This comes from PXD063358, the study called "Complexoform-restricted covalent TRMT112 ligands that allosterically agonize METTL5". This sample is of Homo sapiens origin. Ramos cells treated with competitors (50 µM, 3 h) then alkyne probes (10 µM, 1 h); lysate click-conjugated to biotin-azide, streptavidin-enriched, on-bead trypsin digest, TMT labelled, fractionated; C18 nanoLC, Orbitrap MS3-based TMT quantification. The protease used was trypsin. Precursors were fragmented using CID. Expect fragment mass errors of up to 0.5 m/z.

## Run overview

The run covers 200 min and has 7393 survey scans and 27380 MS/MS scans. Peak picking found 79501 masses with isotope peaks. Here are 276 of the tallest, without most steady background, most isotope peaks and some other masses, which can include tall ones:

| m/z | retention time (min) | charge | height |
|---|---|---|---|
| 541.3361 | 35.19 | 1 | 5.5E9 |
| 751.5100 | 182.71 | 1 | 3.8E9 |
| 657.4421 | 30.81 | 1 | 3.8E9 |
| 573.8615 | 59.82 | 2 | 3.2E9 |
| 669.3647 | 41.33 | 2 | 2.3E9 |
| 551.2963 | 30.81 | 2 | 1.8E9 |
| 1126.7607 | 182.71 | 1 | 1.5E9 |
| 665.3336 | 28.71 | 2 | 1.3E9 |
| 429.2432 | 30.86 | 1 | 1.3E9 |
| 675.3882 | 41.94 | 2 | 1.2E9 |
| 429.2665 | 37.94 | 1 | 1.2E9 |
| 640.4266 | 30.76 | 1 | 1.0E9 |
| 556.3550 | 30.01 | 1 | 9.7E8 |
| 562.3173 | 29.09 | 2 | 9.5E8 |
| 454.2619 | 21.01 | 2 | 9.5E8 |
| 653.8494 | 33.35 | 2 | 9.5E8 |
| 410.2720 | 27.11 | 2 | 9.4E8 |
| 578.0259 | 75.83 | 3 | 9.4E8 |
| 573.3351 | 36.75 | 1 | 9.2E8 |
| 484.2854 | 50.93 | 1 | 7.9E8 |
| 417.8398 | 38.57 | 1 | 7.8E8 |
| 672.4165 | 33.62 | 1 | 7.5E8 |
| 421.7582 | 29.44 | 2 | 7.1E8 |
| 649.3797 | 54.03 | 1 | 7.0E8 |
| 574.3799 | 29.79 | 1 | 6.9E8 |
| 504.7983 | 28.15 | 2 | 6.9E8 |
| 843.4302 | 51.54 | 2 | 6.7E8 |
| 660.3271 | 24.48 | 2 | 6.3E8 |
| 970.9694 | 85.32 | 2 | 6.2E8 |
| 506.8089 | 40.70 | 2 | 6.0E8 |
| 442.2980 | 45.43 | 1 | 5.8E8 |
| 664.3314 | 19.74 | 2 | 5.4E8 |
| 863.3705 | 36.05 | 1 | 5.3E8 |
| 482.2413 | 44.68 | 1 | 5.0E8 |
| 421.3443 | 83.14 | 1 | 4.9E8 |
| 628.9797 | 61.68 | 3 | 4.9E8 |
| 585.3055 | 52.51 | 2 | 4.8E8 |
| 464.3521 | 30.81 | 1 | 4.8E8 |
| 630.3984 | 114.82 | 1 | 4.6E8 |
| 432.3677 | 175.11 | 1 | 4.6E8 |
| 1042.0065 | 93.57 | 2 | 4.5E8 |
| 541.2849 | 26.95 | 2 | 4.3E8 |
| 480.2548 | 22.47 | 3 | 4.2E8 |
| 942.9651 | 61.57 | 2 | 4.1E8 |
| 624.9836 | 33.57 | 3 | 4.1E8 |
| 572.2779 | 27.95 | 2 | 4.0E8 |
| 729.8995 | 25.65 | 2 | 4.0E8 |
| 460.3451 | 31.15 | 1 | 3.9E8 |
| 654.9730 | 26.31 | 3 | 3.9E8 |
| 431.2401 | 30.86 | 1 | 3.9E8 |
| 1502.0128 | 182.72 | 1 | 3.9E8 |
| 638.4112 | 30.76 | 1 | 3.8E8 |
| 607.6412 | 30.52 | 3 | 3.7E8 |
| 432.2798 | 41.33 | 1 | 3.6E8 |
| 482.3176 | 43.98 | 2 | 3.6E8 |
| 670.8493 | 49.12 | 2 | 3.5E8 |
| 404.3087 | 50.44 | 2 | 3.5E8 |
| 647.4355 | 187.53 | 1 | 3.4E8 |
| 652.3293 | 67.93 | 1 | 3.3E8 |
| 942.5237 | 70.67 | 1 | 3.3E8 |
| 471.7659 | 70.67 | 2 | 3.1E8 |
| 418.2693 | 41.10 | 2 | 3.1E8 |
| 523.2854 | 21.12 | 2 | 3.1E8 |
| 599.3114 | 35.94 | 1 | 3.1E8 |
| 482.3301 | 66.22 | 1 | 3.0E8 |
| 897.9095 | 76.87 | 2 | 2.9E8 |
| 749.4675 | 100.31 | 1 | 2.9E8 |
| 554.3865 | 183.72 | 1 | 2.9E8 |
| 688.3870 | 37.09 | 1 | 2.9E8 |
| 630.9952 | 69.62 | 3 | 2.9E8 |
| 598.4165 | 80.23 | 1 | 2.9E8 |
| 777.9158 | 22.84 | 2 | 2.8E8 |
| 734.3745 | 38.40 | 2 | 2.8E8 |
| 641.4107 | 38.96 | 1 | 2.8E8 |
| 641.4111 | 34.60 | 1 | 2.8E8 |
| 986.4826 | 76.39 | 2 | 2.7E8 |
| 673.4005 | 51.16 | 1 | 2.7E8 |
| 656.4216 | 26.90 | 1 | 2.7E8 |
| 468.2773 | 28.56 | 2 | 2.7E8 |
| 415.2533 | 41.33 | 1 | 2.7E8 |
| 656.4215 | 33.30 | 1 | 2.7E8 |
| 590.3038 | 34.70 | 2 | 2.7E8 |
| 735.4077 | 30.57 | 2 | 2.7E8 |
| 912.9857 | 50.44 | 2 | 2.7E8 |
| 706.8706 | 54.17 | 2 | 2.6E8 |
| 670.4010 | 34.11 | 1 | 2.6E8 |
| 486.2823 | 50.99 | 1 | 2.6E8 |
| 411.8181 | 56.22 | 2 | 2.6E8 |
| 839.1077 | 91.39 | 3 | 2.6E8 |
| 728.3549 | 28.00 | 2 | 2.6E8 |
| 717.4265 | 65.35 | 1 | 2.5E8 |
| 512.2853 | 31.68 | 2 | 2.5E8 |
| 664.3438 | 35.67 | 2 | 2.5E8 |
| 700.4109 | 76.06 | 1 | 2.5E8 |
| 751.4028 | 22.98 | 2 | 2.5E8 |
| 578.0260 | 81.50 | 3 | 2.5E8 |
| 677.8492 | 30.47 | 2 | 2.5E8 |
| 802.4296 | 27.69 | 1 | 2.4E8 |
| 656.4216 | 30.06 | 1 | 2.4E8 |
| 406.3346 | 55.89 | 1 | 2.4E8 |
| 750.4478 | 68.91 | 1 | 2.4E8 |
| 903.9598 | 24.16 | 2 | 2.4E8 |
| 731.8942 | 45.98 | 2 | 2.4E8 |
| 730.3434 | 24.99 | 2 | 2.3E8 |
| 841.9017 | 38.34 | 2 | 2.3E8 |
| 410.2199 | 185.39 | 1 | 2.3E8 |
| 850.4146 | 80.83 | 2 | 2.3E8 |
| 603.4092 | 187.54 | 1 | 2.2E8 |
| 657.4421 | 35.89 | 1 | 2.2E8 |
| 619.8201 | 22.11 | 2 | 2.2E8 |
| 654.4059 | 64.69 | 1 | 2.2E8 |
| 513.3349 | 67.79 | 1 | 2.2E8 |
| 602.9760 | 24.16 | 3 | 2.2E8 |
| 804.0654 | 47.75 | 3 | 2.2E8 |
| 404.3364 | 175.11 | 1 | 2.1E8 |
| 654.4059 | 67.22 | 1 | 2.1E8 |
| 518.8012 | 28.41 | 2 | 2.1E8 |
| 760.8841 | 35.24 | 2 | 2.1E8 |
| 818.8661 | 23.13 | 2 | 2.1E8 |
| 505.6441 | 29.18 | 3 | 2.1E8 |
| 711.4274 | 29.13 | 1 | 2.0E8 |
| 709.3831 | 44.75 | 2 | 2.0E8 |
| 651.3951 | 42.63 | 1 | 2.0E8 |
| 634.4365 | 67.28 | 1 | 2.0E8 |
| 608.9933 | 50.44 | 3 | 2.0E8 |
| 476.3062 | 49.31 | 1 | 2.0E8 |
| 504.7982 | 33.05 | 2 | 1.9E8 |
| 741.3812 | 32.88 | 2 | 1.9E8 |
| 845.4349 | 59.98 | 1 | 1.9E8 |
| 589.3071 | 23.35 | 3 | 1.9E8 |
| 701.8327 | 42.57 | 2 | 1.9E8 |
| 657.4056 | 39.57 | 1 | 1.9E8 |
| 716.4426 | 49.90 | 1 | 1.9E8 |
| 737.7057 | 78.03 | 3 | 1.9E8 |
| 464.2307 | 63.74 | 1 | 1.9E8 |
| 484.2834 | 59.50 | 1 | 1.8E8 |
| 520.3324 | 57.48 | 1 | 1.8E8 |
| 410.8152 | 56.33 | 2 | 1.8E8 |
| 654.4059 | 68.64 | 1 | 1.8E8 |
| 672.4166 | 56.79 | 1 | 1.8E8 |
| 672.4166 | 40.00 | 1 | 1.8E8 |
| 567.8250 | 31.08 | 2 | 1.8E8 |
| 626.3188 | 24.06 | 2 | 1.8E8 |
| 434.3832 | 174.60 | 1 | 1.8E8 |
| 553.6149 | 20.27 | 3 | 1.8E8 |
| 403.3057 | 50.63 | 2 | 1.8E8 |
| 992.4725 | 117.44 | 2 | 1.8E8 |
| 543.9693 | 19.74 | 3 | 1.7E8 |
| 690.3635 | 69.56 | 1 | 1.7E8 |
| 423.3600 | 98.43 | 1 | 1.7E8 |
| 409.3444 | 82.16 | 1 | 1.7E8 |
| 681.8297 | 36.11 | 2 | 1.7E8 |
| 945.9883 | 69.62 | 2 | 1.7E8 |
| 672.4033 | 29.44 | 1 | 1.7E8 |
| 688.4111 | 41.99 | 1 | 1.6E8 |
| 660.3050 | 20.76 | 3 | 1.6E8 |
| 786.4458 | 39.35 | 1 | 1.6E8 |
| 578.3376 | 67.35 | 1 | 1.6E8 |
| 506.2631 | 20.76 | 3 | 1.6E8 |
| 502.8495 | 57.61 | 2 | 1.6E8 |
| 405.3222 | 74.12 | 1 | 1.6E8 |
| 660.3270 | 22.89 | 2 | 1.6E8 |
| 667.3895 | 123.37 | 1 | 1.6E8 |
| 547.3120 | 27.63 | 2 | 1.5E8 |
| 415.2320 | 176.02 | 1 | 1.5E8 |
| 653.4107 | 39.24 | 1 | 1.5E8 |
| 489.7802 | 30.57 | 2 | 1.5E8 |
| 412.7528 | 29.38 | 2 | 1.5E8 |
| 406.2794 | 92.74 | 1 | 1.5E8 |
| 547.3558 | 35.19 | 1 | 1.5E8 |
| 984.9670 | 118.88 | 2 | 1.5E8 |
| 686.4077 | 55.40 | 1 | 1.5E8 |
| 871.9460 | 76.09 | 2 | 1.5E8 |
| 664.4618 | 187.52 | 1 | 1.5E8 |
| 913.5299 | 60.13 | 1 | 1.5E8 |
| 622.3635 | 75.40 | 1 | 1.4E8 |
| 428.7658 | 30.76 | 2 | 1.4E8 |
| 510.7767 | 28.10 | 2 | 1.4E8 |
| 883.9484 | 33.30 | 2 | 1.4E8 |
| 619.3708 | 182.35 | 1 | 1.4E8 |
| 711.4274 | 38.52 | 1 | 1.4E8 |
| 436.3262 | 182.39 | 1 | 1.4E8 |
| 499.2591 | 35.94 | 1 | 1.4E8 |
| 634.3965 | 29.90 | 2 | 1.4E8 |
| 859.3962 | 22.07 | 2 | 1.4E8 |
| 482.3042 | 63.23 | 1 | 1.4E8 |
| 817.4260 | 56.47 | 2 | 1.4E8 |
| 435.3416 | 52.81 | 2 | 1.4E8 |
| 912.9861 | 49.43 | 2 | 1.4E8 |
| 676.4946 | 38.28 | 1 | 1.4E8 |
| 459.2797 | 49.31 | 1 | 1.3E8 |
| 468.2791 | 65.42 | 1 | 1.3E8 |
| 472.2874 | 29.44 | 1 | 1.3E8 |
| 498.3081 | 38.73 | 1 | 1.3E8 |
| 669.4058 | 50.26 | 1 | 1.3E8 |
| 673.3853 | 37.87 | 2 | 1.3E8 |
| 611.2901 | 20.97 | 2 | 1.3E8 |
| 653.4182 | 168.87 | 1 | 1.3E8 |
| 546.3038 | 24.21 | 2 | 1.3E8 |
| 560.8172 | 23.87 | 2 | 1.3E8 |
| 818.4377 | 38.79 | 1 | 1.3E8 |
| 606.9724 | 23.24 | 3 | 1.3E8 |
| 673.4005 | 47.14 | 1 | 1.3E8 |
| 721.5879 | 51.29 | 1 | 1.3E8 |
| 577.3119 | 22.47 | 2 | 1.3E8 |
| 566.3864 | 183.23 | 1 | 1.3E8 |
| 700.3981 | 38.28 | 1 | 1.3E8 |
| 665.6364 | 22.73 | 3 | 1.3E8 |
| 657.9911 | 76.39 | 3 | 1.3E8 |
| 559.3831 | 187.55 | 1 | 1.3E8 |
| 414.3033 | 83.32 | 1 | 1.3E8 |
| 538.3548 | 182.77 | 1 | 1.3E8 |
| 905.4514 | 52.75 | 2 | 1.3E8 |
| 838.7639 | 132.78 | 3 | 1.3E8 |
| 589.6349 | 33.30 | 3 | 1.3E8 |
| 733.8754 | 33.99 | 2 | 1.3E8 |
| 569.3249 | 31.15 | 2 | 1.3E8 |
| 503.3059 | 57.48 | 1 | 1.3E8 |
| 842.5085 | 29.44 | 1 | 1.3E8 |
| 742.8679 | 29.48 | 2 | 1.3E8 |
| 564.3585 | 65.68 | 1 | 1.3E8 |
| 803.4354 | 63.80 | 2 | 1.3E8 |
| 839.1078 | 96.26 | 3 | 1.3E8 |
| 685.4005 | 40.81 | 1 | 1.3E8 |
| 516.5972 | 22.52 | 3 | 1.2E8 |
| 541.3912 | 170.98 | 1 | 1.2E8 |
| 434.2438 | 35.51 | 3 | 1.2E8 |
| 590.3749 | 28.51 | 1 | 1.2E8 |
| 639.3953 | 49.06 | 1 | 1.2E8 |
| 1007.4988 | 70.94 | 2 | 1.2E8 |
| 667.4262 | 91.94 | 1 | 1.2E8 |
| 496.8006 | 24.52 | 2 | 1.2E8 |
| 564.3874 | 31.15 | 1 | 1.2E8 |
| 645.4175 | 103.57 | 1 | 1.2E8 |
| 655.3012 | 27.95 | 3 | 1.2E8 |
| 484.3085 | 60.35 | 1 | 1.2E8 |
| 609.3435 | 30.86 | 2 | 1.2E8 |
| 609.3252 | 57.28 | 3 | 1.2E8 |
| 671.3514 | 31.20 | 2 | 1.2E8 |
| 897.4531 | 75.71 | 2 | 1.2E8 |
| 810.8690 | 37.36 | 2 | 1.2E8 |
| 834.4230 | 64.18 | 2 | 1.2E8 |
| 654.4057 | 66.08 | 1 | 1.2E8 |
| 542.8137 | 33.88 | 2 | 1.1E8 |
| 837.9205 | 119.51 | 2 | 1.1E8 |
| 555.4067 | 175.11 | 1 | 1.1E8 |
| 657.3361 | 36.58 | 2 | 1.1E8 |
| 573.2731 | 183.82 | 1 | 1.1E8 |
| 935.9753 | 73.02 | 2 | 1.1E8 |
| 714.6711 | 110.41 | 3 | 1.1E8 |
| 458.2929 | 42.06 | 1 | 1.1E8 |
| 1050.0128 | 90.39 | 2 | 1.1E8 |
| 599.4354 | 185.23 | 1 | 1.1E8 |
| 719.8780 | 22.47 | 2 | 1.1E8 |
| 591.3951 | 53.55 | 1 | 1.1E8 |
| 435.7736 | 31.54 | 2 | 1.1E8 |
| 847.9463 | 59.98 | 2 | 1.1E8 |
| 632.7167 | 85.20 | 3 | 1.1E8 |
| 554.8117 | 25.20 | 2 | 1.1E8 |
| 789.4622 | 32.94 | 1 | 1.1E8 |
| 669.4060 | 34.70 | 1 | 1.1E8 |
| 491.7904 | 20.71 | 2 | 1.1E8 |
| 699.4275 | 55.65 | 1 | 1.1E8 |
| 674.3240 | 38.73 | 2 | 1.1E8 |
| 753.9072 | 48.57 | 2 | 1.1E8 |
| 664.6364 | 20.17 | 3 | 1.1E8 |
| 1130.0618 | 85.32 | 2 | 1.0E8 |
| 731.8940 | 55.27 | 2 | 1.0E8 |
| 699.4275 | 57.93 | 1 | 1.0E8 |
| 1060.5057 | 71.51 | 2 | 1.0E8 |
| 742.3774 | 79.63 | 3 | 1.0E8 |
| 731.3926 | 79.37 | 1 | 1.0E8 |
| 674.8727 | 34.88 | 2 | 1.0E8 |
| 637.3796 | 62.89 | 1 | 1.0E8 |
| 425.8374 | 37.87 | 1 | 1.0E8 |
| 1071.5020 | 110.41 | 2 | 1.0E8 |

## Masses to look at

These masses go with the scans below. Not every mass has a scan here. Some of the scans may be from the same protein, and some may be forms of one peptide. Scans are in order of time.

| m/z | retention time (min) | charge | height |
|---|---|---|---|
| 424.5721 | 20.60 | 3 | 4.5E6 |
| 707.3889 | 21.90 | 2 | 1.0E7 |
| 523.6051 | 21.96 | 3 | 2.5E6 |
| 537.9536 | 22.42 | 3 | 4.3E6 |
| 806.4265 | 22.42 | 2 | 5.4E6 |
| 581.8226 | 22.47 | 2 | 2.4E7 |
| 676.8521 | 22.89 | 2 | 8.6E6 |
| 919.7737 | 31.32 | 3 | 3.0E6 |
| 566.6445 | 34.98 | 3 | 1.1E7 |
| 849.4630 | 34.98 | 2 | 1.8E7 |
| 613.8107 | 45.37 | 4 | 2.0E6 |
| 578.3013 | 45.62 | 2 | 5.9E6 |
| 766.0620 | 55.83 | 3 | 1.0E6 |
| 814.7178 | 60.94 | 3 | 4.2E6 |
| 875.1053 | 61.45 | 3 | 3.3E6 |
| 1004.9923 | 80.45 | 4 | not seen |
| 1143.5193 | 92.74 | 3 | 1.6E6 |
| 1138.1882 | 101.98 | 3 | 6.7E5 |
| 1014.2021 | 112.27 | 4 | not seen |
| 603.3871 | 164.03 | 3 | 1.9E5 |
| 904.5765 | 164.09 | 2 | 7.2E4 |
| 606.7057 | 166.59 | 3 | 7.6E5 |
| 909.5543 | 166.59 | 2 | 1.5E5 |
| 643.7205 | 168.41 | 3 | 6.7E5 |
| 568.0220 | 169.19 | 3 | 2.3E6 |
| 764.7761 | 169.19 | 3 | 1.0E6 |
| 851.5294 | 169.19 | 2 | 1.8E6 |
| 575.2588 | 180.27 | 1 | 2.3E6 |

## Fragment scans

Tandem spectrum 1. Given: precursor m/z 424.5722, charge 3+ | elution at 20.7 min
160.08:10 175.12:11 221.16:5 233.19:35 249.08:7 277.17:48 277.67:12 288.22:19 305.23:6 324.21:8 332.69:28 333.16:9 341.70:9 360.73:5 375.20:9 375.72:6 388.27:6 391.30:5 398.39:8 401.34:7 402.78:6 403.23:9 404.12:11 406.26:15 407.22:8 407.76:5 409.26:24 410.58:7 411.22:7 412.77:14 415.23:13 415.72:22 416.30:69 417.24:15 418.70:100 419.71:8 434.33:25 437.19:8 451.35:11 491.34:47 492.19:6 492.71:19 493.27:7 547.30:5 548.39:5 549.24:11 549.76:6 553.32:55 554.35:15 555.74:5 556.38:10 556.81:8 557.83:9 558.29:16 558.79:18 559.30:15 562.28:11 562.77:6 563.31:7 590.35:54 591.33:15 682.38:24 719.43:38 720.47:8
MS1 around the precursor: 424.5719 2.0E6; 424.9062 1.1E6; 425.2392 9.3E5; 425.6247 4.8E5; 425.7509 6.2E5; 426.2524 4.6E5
ID: [TMTpro]-EGVEHQLR
Chance of being right: 99%
Fragment ions: 175.12 [y_1], 277.17 [y_4++], 288.22 [y_2], 341.70 [y_5++], 391.30 [y_6++], 406.26 [a_1], 416.30 [y_3], 417.24 [y_3 13C], 418.70 [precursor-H2O+++], 434.33 [b_1], 491.34 [b_2], 492.19 [b_2 13C], 492.71 [b_6++], 549.24 [b_7++], 553.32 [y_4], 554.35 [y_4 13C], 562.28 [a_3], 590.35 [b_3], 591.33 [b_3 13C], 682.38 [y_5], 719.43 [b_4], 720.47 [b_4 13C]

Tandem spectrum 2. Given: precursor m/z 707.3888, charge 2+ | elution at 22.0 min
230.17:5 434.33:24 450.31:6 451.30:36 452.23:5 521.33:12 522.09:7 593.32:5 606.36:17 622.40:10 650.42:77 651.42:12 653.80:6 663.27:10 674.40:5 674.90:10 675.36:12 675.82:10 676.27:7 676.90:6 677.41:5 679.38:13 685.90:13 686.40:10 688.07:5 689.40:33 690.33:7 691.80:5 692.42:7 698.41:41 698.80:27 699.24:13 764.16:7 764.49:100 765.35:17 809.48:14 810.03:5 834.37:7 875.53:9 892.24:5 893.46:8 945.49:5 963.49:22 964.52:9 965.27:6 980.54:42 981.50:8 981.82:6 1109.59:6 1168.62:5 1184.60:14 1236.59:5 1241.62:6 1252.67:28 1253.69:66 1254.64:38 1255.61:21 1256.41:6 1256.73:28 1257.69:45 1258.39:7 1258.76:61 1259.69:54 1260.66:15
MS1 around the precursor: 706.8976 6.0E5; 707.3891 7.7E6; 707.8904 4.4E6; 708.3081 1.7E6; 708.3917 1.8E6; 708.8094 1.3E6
ID: [TMTpro]-ESEPSEK[TMTpro]
Chance of being right: 98%
Fragment ions: 434.33 [b_1], 451.30 [y_1], 452.23 [y_1 13C], 521.33 [b_2], 622.40 [a_3], 650.42 [b_3], 651.42 [b_3 13C], 698.41 [precursor-H2O++], 764.49 [y_4], 765.35 [y_4 13C], 834.37 [b_5], 875.53 [y_5-H2O], 893.46 [y_5], 945.49 [b_6-H2O], 963.49 [b_6], 964.52 [b_6 13C], 980.54 [y_6], 981.50 [y_6 13C]

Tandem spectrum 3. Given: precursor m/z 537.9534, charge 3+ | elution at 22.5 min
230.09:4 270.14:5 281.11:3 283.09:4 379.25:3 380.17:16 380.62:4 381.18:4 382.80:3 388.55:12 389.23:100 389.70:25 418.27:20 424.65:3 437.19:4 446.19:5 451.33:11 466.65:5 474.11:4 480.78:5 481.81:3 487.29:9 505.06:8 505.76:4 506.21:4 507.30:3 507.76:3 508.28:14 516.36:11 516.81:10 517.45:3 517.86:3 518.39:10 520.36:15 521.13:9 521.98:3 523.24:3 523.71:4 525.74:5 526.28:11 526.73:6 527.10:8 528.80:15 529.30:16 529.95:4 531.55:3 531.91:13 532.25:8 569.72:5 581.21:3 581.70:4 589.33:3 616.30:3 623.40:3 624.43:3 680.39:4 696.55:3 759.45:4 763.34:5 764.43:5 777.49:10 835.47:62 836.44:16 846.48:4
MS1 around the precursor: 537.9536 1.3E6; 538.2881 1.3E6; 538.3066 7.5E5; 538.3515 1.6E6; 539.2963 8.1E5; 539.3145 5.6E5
ID: [TMTpro]-ESENAPGDGK[TMTpro]
Chance of being right: 99%
Fragment ions: 389.23 [y_5++], 418.27 [b_5++], 451.33 [y_1], 508.28 [y_2], 531.91 [precursor-H2O+++], 623.40 [y_3], 680.39 [y_4], 777.49 [y_5], 835.47 [b_5], 836.44 [b_5 13C]

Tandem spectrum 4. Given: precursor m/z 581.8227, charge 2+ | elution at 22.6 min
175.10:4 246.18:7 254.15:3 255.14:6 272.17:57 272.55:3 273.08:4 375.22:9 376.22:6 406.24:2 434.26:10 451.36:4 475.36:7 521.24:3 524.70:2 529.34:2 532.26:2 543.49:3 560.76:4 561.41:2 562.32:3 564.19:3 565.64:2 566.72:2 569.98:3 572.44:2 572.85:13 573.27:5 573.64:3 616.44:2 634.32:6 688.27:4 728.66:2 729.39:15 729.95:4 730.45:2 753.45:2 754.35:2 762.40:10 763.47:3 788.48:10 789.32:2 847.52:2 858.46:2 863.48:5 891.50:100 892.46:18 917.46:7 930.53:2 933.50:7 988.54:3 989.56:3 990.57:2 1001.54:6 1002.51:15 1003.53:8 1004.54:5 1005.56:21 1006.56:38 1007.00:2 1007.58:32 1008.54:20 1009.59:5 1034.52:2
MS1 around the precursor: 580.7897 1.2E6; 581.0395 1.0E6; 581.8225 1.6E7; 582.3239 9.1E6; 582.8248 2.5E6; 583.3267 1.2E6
ID: [TMTpro]-ESIQEPR
Chance of being right: 85%
Competing matches: something unlisted (15%)
Fragment ions: 175.10 [y_1], 254.15 [y_2-H2O], 255.14 [y_2-NH3], 272.17 [y_2], 406.24 [a_1], 434.26 [b_1], 521.24 [b_2], 572.85 [precursor-H2O++], 634.32 [b_3], 729.39 [y_6], 762.40 [b_4], 763.47 [b_4 13C], 863.48 [a_5], 891.50 [b_5], 892.46 [b_5 13C], 988.54 [b_6]

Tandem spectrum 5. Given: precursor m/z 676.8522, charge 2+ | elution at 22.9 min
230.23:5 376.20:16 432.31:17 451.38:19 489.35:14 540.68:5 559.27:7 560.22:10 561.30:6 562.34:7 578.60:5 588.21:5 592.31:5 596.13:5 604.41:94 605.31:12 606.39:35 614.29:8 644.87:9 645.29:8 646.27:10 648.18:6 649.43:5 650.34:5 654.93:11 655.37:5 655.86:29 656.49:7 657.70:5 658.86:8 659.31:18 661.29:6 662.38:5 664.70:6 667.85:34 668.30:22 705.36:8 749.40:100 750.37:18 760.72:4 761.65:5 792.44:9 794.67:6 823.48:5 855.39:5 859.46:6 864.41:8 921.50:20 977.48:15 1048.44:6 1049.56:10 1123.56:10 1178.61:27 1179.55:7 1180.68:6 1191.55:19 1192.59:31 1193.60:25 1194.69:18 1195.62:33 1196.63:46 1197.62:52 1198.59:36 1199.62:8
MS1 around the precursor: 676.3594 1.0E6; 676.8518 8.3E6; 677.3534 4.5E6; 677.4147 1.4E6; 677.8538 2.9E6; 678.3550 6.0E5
ID: [TMTpro]-ALDTSEQER
Chance of being right: 99%
Fragment ions: 376.20 [b_1], 432.31 [y_3], 489.35 [b_2], 604.41 [b_3], 605.31 [b_3 13C], 648.18 [y_5], 667.85 [precursor-H2O++], 705.36 [b_4], 749.40 [y_6], 750.37 [y_6 13C], 792.44 [b_5], 864.41 [y_7], 921.50 [b_6], 977.48 [y_8], 1049.56 [b_7], 1178.61 [b_8], 1179.55 [b_8 13C]

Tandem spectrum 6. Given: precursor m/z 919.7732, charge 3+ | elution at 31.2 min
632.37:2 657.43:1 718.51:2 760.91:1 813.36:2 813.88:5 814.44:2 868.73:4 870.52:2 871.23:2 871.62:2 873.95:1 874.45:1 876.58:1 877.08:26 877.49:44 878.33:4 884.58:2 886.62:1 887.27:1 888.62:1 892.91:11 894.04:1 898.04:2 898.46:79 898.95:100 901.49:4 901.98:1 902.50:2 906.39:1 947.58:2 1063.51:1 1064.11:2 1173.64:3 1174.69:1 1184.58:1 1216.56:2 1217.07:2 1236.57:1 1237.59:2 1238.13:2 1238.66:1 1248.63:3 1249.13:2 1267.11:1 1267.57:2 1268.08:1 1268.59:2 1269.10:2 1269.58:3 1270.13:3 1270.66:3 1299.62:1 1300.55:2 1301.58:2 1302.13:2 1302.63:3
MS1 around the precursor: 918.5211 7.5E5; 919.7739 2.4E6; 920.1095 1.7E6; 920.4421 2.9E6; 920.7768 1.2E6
ID: [TMTpro]-QM[Oxidation]M[Oxidation]SATAQNREPESVEQLESR
Chance of being right: 90%
Fragment ions: 632.37 [y_5], 877.49 [y_15-H2O++], 1173.64 [y_10], 1174.69 [y_10 13C], 1248.63 [b_19++], 1302.63 [y_11]

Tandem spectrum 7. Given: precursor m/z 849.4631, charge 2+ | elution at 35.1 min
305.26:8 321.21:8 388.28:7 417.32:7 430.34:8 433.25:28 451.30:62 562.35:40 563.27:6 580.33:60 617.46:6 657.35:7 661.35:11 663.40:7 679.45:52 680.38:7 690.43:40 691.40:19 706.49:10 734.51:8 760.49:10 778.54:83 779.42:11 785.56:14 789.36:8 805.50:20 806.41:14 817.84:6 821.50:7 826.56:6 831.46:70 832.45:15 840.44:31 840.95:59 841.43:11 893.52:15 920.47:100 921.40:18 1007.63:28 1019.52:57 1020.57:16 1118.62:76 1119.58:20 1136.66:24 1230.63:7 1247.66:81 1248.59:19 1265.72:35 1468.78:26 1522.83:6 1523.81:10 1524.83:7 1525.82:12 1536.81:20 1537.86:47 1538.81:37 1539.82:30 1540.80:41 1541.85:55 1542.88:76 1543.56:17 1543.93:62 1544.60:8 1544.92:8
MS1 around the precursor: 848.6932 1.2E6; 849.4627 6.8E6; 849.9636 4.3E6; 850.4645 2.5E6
ID: [TMTpro]-QEENDVVEK[TMTpro]
Chance of being right: 99%
Fragment ions: 433.25 [b_1], 451.30 [y_1], 562.35 [b_2], 563.27 [b_2 13C], 580.33 [y_2], 663.40 [a_3], 679.45 [y_3], 680.38 [y_3 13C], 691.40 [b_3], 760.49 [y_4-H2O], 778.54 [y_4], 779.42 [y_4 13C], 805.50 [b_4], 840.95 [precursor-H2O++], 893.52 [y_5], 920.47 [b_5], 921.40 [b_5 13C], 1007.63 [y_6], 1019.52 [b_6], 1020.57 [b_6 13C], 1118.62 [b_7], 1136.66 [y_7], 1230.63 [b_8-NH3], 1247.66 [b_8], 1248.59 [b_8 13C], 1265.72 [y_8]

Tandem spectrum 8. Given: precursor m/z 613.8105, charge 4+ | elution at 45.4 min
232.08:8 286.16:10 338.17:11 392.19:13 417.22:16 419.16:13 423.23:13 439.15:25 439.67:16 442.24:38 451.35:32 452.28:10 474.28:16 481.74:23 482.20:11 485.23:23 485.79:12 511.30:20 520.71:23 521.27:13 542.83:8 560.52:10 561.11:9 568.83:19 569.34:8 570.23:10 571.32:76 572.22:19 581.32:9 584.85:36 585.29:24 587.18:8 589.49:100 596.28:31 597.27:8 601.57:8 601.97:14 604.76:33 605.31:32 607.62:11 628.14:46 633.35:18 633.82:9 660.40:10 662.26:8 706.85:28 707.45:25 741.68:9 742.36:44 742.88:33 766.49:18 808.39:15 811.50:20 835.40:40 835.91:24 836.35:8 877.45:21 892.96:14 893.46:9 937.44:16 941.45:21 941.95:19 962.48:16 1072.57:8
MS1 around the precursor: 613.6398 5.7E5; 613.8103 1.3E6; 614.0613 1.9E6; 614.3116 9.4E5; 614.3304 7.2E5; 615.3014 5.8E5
ID: [TMTpro]-HEPDGEAFEDK[TMTpro]DLEGR
Chance of being right: 99%
Fragment ions: 232.08 [y_2], 286.16 [b_2++], 392.19 [b_4++], 442.24 [b_1], 474.28 [y_4], 485.23 [b_6++], 520.71 [b_7++], 568.83 [y_7++], 571.32 [b_2], 572.22 [b_2 13C], 585.29 [b_8-H2O++], 589.49 [y_5], 628.14 [y_14+++], 633.35 [y_8++], 706.85 [y_9++], 742.36 [y_10++], 835.40 [y_12++], 892.96 [y_13++], 941.95 [y_14++]

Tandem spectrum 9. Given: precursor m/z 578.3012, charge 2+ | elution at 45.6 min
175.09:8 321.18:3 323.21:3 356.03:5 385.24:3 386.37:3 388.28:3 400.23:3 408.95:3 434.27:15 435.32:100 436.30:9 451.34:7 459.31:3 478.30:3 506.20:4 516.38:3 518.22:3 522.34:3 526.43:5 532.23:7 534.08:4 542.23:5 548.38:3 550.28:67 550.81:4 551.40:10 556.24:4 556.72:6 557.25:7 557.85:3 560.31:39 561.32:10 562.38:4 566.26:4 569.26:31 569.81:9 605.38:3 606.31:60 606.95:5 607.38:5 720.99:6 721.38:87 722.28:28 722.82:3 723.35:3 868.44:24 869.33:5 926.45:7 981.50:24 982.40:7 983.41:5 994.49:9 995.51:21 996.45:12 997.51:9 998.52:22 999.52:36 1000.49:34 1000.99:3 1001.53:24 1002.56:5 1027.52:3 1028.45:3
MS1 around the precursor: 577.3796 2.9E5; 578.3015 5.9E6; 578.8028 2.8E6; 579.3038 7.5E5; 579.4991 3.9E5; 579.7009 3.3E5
ID: [TMTpro]-EGDDFLR
Chance of being right: 98%
Fragment ions: 175.09 [y_1], 434.27 [b_1], 435.32 [y_3], 436.30 [y_3 13C], 532.23 [y_4-H2O], 550.28 [y_4], 569.26 [precursor-H2O++], 606.31 [b_3], 721.38 [b_4], 868.44 [b_5], 869.33 [b_5 13C], 981.50 [b_6], 982.40 [b_6 13C]

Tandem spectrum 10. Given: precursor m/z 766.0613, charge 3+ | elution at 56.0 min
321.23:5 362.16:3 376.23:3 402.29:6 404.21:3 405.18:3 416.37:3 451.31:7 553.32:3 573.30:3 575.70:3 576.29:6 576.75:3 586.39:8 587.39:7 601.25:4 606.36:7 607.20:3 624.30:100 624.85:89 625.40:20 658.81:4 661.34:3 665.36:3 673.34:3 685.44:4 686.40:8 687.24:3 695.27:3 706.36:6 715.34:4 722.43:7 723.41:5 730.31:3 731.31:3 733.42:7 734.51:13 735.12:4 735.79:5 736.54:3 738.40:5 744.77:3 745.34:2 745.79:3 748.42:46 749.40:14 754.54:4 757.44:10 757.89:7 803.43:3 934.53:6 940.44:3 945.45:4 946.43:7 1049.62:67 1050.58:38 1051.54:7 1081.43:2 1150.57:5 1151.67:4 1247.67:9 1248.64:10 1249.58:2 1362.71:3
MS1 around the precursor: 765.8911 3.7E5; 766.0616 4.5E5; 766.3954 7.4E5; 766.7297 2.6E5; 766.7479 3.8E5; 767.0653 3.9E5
ID: [TMTpro]-ATEQSLDPPIEEEHQLR
Chance of being right: 99%
Fragment ions: 376.23 [b_1], 416.37 [y_3], 553.32 [y_4], 606.36 [b_3], 607.20 [b_3 13C], 624.30 [y_10++], 665.36 [y_5-NH3], 734.51 [b_4 or b_11-H2O++], 738.40 [y_12++], 803.43 [b_5-H2O], 934.53 [b_6], 940.44 [y_7], 1049.62 [b_7], 1050.58 [b_7 13C], 1150.57 [y_9], 1151.67 [y_9 13C], 1247.67 [y_10], 1362.71 [y_11]

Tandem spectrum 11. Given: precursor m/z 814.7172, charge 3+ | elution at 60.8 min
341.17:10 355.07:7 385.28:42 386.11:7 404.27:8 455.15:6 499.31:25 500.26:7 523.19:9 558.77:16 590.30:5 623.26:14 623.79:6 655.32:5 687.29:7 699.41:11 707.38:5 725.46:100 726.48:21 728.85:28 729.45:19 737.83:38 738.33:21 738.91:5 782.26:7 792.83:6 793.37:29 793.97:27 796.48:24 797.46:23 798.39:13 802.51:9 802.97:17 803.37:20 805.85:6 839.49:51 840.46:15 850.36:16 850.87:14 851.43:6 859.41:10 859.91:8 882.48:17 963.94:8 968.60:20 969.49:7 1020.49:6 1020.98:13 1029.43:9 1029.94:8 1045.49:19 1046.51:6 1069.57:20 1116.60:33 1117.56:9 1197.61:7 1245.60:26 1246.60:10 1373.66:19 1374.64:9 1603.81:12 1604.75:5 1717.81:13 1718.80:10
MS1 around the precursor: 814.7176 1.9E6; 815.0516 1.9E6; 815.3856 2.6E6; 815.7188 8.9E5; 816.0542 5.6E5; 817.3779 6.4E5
ID: [TMTpro]-VTDDM[Oxidation]YAEQTENPENPLR
Chance of being right: 99%
Fragment ions: 385.28 [y_3], 386.11 [y_3 13C], 404.27 [b_1], 499.31 [y_4], 500.26 [y_4 13C], 558.77 [b_7++], 590.30 [y_10-H2O++], 687.29 [b_9++], 699.41 [y_12++], 707.38 [y_6-H2O], 725.46 [y_6], 726.48 [y_6 13C], 728.85 [b_10-H2O++], 737.83 [b_10++], 793.37 [b_11-H2O++], 802.51 [b_11++], 839.49 [y_7], 840.46 [y_7 13C], 850.36 [b_12-H2O++], 859.41 [b_12++], 882.48 [b_5], 968.60 [y_8], 1029.43 [b_15++], 1045.49 [b_6], 1046.51 [b_6 13C], 1069.57 [y_9], 1116.60 [b_7], 1117.56 [b_7 13C], 1197.61 [y_10], 1245.60 [b_8], 1246.60 [b_8 13C], 1373.66 [b_9], 1374.64 [b_9 13C], 1603.81 [b_11], 1604.75 [b_11 13C], 1717.81 [b_12], 1718.80 [b_12 13C]

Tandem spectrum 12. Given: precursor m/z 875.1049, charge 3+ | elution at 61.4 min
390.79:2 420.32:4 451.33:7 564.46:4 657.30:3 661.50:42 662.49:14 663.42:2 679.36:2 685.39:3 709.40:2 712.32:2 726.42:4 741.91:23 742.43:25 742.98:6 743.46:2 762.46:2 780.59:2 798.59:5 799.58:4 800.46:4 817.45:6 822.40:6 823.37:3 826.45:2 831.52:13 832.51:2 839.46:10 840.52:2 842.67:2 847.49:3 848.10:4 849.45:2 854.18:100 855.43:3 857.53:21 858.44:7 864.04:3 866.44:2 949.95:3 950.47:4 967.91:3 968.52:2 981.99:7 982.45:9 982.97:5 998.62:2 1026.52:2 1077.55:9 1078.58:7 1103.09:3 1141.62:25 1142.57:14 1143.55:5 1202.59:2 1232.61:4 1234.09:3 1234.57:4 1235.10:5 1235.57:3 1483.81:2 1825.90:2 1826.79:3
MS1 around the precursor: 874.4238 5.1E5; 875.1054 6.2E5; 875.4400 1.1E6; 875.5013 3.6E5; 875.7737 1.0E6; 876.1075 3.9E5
ID: [TMTpro]-DSATM[Oxidation]SLDPEEEAEHPIK[TMTpro]
Chance of being right: 99%
Fragment ions: 420.32 [b_1], 451.33 [y_1], 564.46 [y_2], 661.50 [y_3], 662.49 [y_3 13C], 679.36 [b_4], 741.91 [y_10++], 780.59 [y_4-H2O], 798.59 [y_4], 826.45 [b_5], 981.99 [b_15++], 998.62 [y_6], 1026.52 [b_7], 1141.62 [b_8], 1142.57 [b_8 13C], 1825.90 [b_14], 1826.79 [b_14 13C]

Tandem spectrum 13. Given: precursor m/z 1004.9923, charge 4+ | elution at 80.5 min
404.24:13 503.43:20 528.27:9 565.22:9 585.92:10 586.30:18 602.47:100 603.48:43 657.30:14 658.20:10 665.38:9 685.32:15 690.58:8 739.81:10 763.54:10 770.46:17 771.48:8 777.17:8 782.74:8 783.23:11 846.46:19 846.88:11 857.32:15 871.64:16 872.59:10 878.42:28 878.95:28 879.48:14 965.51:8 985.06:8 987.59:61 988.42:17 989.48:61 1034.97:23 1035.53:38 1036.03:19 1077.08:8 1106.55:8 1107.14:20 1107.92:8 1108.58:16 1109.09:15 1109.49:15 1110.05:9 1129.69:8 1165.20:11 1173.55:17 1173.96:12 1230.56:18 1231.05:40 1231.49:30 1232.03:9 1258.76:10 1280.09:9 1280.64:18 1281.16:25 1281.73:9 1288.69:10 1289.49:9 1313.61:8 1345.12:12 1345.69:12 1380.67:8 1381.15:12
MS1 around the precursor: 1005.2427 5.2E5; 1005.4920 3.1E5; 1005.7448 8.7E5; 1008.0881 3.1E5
ID: [TMTpro]-VVVPATEEEAEVDEFPTDGEM[Oxidation]SAQEEDRRK[TMTpro]
Chance of being right: 99%
Fragment ions: 404.24 [b_1], 503.43 [b_2], 602.47 [b_3], 603.48 [b_3 13C], 690.58 [y_15+++], 763.54 [y_3], 770.46 [b_5], 771.48 [b_5 13C], 782.74 [y_17+++], 871.64 [b_6], 872.59 [b_6 13C], 878.42 [y_4 or y_12++], 1034.97 [y_15++], 1107.14 [y_26+++], 1108.58 [y_16++], 1129.69 [b_8], 1173.55 [y_17++], 1231.05 [y_18++], 1258.76 [b_9], 1280.09 [y_19++]

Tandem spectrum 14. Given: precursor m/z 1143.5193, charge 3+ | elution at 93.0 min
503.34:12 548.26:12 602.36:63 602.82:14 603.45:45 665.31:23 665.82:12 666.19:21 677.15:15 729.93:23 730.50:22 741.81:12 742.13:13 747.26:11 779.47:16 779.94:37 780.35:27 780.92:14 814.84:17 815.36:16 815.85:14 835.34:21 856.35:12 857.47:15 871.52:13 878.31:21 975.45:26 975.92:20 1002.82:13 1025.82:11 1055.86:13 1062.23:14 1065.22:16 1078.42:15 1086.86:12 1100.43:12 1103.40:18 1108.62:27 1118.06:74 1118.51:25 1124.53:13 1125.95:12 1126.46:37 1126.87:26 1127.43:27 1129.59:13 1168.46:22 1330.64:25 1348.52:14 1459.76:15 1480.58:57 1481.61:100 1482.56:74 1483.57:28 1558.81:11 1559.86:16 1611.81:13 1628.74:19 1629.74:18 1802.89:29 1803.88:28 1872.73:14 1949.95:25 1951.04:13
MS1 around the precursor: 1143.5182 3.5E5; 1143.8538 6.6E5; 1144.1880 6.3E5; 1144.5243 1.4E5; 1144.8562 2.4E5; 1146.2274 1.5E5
Compared with scan 13, this peptide measures about 588.40 Da lighter. Recurring here: scan 13's b_2, b_3, b_6 and b_8.
ID: [TMTpro]-VVVPATEEEAEVDEFPTDGEM[Oxidation]SAQEEDR
Chance of being right: 90%
Fragment ions: 503.34 [b_2], 548.26 [y_4], 602.36 [b_3], 747.26 [y_6], 871.52 [b_6], 975.45 [b_15++], 1065.22 [b_17-H2O++], 1129.59 [b_8], 1480.58 [y_13]

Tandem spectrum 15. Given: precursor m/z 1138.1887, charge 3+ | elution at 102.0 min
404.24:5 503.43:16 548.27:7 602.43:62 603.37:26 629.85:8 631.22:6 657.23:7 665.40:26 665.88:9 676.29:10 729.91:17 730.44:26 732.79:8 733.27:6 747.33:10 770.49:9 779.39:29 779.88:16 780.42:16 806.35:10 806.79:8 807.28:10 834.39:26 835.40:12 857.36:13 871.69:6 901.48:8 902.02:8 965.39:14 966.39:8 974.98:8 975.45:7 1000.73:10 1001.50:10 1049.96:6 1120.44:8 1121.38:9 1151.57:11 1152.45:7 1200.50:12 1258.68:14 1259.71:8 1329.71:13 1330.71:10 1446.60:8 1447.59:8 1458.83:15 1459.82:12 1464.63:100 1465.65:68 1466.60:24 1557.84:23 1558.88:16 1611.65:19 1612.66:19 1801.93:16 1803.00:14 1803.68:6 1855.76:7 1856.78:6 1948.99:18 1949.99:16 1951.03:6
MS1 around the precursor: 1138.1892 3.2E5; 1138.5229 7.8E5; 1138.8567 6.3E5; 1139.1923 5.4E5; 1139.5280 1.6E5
Compared with scan 14, the neutral mass is about 15.99 Da lighter. The peaks in common include that scan's b_2, b_3, b_6, b_15++, y_4 and y_6. Shifted by that mass: scan 14's y_13 to 1464.63.
ID: [TMTpro]-VVVPATEEEAEVDEFPTDGEMSAQEEDR
Chance of being right: 99%
Fragment ions: 404.24 [b_1], 503.43 [b_2], 548.27 [y_4], 602.43 [b_3], 603.37 [b_3 13C], 629.85 [b_9++], 665.40 [b_10++], 676.29 [y_5], 729.91 [b_11++], 732.79 [y_13++], 747.33 [y_6], 770.49 [b_5], 779.39 [b_12++], 806.35 [y_14++], 834.39 [y_7], 835.40 [y_7 13C], 871.69 [b_6], 901.48 [b_14++], 965.39 [y_8], 966.39 [y_8 13C], 974.98 [b_15++], 1000.73 [b_7], 1151.57 [y_10], 1152.45 [y_10 13C], 1258.68 [b_9], 1259.71 [b_9 13C], 1329.71 [b_10], 1330.71 [b_10 13C], 1446.60 [y_13-H2O or y_26-H2O++], 1458.83 [b_11], 1459.82 [b_11 13C], 1464.63 [y_13], 1465.65 [y_13 13C], 1557.84 [b_12], 1558.88 [b_12 13C], 1611.65 [y_14], 1612.66 [y_14 13C], 1801.93 [b_14], 1803.00 [b_14 13C], 1855.76 [y_16], 1856.78 [y_16 13C], 1948.99 [b_15], 1949.99 [b_15 13C]

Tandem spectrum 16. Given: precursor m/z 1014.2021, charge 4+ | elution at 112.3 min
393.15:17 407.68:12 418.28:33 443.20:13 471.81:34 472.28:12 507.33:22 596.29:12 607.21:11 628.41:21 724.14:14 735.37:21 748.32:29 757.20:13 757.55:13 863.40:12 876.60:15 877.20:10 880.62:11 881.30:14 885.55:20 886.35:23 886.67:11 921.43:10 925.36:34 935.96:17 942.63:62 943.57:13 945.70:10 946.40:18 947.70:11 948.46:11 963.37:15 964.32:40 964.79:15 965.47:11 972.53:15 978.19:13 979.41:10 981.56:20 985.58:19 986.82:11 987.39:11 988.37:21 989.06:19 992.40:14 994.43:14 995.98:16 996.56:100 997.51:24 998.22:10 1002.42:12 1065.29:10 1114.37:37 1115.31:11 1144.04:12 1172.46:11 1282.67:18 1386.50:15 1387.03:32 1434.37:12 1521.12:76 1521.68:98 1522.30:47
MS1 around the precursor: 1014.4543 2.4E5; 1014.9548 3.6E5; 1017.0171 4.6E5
ID: [TMTpro]-LPIEGAGAPGDPM[Oxidation]DQEDLGPC[Carbamidomethyl]SEEEEFQQDVM[Oxidation]AR
Chance of being right: 90%
Fragment ions: 393.15 [y_3], 418.28 [b_1], 471.81 [b_7++], 607.21 [y_5], 628.41 [b_3], 735.37 [y_6], 757.55 [b_4], 863.40 [y_7], 885.55 [b_6], 935.96 [y_15++], 942.63 [b_7], 943.57 [b_7 13C], 964.32 [y_16++], 985.58 [a_8], 992.40 [y_8-H2O], 1282.67 [b_11], 1387.03 [y_23++], 1521.12 [y_26++]

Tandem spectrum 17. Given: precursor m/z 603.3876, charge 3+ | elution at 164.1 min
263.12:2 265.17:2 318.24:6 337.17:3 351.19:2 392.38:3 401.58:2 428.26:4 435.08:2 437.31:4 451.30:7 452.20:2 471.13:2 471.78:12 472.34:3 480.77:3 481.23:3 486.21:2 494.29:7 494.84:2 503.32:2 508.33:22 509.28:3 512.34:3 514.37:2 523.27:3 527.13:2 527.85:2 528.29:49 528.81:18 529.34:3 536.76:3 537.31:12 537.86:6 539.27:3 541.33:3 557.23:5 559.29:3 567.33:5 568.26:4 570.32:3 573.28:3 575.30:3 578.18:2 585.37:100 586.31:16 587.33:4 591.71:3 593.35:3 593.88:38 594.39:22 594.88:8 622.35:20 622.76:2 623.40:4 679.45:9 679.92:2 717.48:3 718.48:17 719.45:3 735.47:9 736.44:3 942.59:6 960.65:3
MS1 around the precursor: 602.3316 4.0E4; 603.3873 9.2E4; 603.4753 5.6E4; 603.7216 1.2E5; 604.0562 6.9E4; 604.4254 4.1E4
ID: [TMTpro]-ILGLTASILNGK[TMTpro]
Chance of being right: 90%
Fragment ions: 451.30 [y_1], 452.20 [y_1 13C], 471.78 [b_7-H2O++], 503.32 [a_2], 508.33 [y_2], 509.28 [y_2 13C], 528.29 [b_8-H2O++], 537.31 [b_8++], 585.37 [b_9-H2O++], 593.88 [b_9++], 622.35 [y_3], 679.45 [b_11++], 718.48 [y_4-NH3], 719.45 [y_4-NH3 13C], 735.47 [y_4], 736.44 [y_4 13C], 960.65 [b_7]

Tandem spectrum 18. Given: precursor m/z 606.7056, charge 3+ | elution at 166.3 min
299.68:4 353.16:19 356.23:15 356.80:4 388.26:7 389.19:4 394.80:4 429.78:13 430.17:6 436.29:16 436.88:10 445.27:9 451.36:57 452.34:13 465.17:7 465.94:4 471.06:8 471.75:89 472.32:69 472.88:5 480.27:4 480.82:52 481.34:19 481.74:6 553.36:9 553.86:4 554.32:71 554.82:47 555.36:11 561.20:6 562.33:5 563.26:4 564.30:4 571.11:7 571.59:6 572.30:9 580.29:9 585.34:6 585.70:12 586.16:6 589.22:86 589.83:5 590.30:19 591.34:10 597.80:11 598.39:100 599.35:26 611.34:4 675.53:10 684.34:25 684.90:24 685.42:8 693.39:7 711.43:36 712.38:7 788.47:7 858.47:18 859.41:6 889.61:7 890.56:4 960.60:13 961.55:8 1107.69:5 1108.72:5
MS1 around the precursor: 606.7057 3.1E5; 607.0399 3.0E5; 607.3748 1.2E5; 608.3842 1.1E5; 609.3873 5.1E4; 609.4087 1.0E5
ID: [TMTpro]-SVAIITAFLM[Oxidation]K[TMTpro]
Chance of being right: 99%
Fragment ions: 299.68 [y_2++], 356.23 [y_3++], 394.80 [b_5++], 429.78 [y_4++], 436.29 [b_6-H2O++], 445.27 [b_6++], 451.36 [y_1], 452.34 [y_1 13C], 471.75 [b_7-H2O++], 480.82 [b_7++], 554.32 [b_8++], 572.30 [y_7++], 580.29 [y_2-H2O], 598.39 [y_2], 599.35 [y_2 13C], 675.53 [b_4 or b_10-H2O++], 684.34 [b_10++], 711.43 [y_3], 712.38 [y_3 13C], 788.47 [b_5], 858.47 [y_4], 859.41 [y_4 13C], 889.61 [b_6], 890.56 [b_6 13C], 960.60 [b_7], 961.55 [b_7 13C], 1107.69 [b_8]

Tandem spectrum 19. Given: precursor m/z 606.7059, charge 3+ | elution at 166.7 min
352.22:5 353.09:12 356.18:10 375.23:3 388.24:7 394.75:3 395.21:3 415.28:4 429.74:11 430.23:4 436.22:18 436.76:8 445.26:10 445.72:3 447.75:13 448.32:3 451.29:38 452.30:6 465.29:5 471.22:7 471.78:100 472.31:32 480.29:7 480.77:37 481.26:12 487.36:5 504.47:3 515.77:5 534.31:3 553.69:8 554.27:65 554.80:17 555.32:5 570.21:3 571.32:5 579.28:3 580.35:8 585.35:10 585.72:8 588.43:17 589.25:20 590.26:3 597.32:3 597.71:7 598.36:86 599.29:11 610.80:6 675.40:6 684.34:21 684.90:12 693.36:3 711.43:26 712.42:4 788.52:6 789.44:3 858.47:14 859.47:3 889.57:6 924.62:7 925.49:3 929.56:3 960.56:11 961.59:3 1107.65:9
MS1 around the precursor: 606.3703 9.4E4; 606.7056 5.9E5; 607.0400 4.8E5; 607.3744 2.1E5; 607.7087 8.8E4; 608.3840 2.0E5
The same precursor as scan 18 and at about the same time. Shared peaks include that scan's b_8++, b_10++, y_1, y_2, y_3, y_3++, y_4 and y_4++.
ID: [TMTpro]-SVAIITAFLM[Oxidation]K[TMTpro]
Chance of being right: 99%
Fragment ions: 356.18 [y_3++], 394.75 [b_5++], 429.74 [y_4++], 436.22 [b_6-H2O++], 445.26 [b_6++], 451.29 [y_1], 452.30 [y_1 13C], 465.29 [y_5++], 471.78 [b_7-H2O++], 480.77 [b_7++], 515.77 [y_6++], 534.31 [a_3], 554.27 [b_8++], 580.35 [y_2-H2O], 598.36 [y_2], 599.29 [y_2 13C], 675.40 [b_4], 684.34 [b_10++], 693.36 [y_3-H2O], 711.43 [y_3], 712.42 [y_3 13C], 788.52 [b_5], 789.44 [b_5 13C], 858.47 [y_4], 859.47 [y_4 13C], 889.57 [b_6], 929.56 [y_5], 960.56 [b_7], 961.59 [b_7 13C], 1107.65 [b_8]

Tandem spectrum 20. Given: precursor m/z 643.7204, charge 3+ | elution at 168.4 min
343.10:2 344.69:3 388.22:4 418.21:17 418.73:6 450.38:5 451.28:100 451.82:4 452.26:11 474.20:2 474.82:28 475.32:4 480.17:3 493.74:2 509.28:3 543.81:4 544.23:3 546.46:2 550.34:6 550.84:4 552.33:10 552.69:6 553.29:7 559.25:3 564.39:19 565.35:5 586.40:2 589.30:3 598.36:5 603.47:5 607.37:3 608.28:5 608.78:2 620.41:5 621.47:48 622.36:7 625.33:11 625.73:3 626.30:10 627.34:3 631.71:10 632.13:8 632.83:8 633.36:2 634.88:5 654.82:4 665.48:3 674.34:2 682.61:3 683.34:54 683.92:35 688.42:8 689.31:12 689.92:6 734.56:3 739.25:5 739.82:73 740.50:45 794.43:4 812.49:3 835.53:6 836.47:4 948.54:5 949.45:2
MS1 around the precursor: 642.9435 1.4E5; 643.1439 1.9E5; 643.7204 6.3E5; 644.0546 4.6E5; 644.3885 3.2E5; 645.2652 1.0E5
ID: [TMTpro]-AAQLFLC[Carbamidomethyl]SLGLK[TMTpro]
Chance of being right: 99%
Fragment ions: 418.21 [b_5++], 451.28 [y_1], 474.82 [b_6++], 564.39 [y_2], 565.35 [y_2 13C], 621.47 [y_3], 622.36 [y_3 13C], 683.34 [b_10++], 688.42 [b_4], 734.56 [y_4], 739.82 [b_11++], 835.53 [b_5], 836.47 [b_5 13C], 948.54 [b_6], 949.45 [b_6 13C]

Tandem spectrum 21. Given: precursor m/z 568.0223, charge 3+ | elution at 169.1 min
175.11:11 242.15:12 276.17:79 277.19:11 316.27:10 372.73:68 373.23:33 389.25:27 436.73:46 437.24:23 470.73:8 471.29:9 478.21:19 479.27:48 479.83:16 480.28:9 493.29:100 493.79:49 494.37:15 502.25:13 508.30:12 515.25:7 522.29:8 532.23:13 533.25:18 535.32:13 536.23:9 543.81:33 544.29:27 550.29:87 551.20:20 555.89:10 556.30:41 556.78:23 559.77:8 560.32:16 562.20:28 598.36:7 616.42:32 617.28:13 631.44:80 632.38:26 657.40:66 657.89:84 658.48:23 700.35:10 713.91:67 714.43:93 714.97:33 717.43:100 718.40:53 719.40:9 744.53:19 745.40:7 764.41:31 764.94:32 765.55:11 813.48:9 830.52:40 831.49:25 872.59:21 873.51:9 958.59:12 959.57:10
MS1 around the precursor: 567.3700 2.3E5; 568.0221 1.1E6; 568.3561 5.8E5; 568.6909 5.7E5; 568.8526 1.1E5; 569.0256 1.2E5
ID: [TMTpro]-AALALQITNLLTR
Chance of being right: 99%
Fragment ions: 175.11 [y_1], 276.17 [y_2], 389.25 [y_3], 436.73 [b_6++], 479.83 [y_8++], 493.29 [b_7++], 502.25 [y_4], 543.81 [b_8++], 560.32 [b_3], 562.20 [precursor-H2O+++], 598.36 [y_5-H2O], 616.42 [y_5], 617.28 [y_5 13C], 631.44 [b_4], 632.38 [b_4 13C], 657.89 [b_10++], 714.43 [b_11++], 717.43 [y_6], 718.40 [y_6 13C], 744.53 [b_5], 745.40 [b_5 13C], 764.94 [b_12++], 813.48 [y_7-NH3], 830.52 [y_7], 831.49 [y_7 13C], 872.59 [b_6], 873.51 [b_6 13C], 958.59 [y_8]

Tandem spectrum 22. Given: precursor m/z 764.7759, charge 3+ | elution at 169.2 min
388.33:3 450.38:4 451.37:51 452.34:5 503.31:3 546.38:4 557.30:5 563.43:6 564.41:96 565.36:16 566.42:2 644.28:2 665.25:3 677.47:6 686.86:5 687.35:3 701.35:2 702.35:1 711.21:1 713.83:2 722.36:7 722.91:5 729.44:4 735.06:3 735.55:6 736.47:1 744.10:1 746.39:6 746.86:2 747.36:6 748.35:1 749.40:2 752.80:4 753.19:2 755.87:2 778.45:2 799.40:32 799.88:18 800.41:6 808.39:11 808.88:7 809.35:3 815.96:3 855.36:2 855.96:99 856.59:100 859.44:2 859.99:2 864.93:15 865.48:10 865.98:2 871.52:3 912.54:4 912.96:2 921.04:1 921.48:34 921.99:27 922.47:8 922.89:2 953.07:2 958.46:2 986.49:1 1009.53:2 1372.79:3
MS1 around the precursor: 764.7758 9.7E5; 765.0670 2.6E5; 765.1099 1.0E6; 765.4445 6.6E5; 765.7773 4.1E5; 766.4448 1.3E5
ID: IGC[Carbamidomethyl]LLSGGLDSSLVAATLLK[TMTpro]
Chance of being right: 99%
Fragment ions: 451.37 [y_1], 452.34 [y_1 13C], 546.38 [y_2-H2O], 557.30 [b_5], 564.41 [y_2], 565.36 [y_2 13C], 644.28 [b_6], 677.47 [y_3], 686.86 [b_14++], 722.36 [b_15++], 778.45 [y_4], 799.40 [b_17-H2O++], 808.39 [b_17++], 855.96 [b_18-H2O++], 864.93 [b_18++], 871.52 [b_9], 912.54 [b_19-H2O++], 921.48 [b_19++], 986.49 [b_10], 1372.79 [b_14]

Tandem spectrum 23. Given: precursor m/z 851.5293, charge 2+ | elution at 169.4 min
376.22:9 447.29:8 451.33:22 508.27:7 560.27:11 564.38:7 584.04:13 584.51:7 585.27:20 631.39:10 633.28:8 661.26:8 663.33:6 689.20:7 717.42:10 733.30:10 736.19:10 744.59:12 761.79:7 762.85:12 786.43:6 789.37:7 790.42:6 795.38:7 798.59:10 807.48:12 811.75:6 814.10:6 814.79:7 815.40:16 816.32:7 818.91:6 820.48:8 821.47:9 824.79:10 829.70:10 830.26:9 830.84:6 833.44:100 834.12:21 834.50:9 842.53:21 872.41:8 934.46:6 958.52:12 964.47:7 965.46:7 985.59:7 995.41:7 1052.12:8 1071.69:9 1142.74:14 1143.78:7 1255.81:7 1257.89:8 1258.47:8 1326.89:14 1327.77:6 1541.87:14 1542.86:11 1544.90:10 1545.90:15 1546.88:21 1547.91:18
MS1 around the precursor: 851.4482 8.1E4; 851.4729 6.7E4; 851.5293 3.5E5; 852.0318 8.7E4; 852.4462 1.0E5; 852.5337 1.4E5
The same neutral mass as scan 21, at another charge and at about the same time. Recurring here: that scan's b_3, b_4, b_5, b_6, y_6 and y_8.
ID: [TMTpro]-AALALQITNLLTR
Chance of being right: 99%
Fragment ions: 376.22 [b_1], 447.29 [b_2], 560.27 [b_3], 631.39 [b_4], 717.42 [y_6], 744.59 [b_5], 842.53 [precursor-H2O++], 872.41 [b_6], 958.52 [y_8], 985.59 [b_7], 1071.69 [y_9], 1142.74 [y_10], 1143.78 [y_10 13C], 1255.81 [y_11], 1326.89 [y_12], 1327.77 [y_12 13C]

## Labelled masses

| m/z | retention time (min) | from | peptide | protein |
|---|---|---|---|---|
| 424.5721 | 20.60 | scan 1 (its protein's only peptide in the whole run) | [TMTpro]-EGVEHQLR | AURKB (rests on one peptide) |
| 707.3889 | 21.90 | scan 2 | [TMTpro]-ESEPSEK[TMTpro] | RBBP6 |
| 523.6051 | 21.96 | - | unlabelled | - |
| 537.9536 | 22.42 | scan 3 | [TMTpro]-ESENAPGDGK[TMTpro] | RBBP6 |
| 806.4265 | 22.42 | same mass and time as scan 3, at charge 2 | [TMTpro]-ESENAPGDGK[TMTpro] | RBBP6 |
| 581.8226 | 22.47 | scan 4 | [TMTpro]-ESIQEPR | R3HCC1L |
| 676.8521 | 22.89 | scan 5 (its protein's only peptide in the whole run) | [TMTpro]-ALDTSEQER | RFWD3 (rests on one peptide) |
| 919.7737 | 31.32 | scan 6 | [TMTpro]-QM[Oxidation]M[Oxidation]SATAQNREPESVEQLESR | SNX8 |
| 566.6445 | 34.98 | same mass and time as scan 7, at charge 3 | [TMTpro]-QEENDVVEK[TMTpro] | SNX8 |
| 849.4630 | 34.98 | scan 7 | [TMTpro]-QEENDVVEK[TMTpro] | SNX8 |
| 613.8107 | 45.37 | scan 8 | [TMTpro]-HEPDGEAFEDK[TMTpro]DLEGR | R3HCC1L |
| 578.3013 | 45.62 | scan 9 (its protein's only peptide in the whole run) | [TMTpro]-EGDDFLR | CYTIP (rests on one peptide) |
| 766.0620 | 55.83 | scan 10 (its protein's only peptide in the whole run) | [TMTpro]-ATEQSLDPPIEEEHQLR | CENPF (rests on one peptide) |
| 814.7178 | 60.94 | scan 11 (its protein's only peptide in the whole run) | [TMTpro]-VTDDM[Oxidation]YAEQTENPENPLR | QRICH1 (rests on one peptide) |
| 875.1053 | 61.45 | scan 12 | [TMTpro]-DSATM[Oxidation]SLDPEEEAEHPIK[TMTpro] | TGM3 |
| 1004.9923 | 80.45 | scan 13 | [TMTpro]-VVVPATEEEAEVDEFPTDGEM[Oxidation]SAQEEDRRK[TMTpro] | PES1 |
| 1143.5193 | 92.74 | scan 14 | [TMTpro]-VVVPATEEEAEVDEFPTDGEM[Oxidation]SAQEEDR | PES1 |
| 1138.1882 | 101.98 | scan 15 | [TMTpro]-VVVPATEEEAEVDEFPTDGEMSAQEEDR | PES1 |
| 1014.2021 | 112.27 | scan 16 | [TMTpro]-LPIEGAGAPGDPM[Oxidation]DQEDLGPC[Carbamidomethyl]SEEEEFQQDVM[Oxidation]AR | POLG |
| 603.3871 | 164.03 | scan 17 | [TMTpro]-ILGLTASILNGK[TMTpro] | DICER1 |
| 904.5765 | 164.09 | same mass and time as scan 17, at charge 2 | [TMTpro]-ILGLTASILNGK[TMTpro] | DICER1 |
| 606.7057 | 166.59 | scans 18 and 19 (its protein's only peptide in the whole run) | [TMTpro]-SVAIITAFLM[Oxidation]K[TMTpro] | DUSP12 (rests on one peptide) |
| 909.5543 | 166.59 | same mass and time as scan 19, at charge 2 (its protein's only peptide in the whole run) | [TMTpro]-SVAIITAFLM[Oxidation]K[TMTpro] | DUSP12 (rests on one peptide) |
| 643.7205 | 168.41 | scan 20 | [TMTpro]-AAQLFLC[Carbamidomethyl]SLGLK[TMTpro] | DICER1 |
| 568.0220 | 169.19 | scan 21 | [TMTpro]-AALALQITNLLTR | POLG |
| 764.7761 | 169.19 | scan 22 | IGC[Carbamidomethyl]LLSGGLDSSLVAATLLK[TMTpro] | ASNS |
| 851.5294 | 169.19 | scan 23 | [TMTpro]-AALALQITNLLTR | POLG |
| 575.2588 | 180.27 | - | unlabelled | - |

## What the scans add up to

- Scans 2 and 3: 2 peptides of E3 ubiquitin-protein ligase RBBP6 (RBBP6, Q7Z6E9). These scans cover residues 920-929 and 1366-1372 of its 1792 residues.
- Scans 4 and 8: 2 peptides of Coiled-coil domain-containing protein R3HCC1L (R3HCC1L, Q7Z5L2). These scans cover residues 191-206 and 618-624 of its 792 residues.
- Scans 6 and 7: 2 peptides of Sorting nexin-8 (SNX8, Q9Y5X2). These scans cover residues 308-316 and 355-375 of its 465 residues.
- Scans 13, 14 and 15: 2 peptides of Pescadillo homolog (PES1, O00541). These scans cover residues 286-315 of its 588 residues.
- Scans 16, 21 and 23: 2 peptides of DNA polymerase subunit gamma-1 (POLG, P54098). These scans cover residues 513-546 and 1149-1161 of its 1239 residues.
- Scans 17 and 20: 2 peptides of Endoribonuclease Dicer (DICER1, Q9UPY3). These scans cover residues 202-213 and 1578-1589 of its 1922 residues.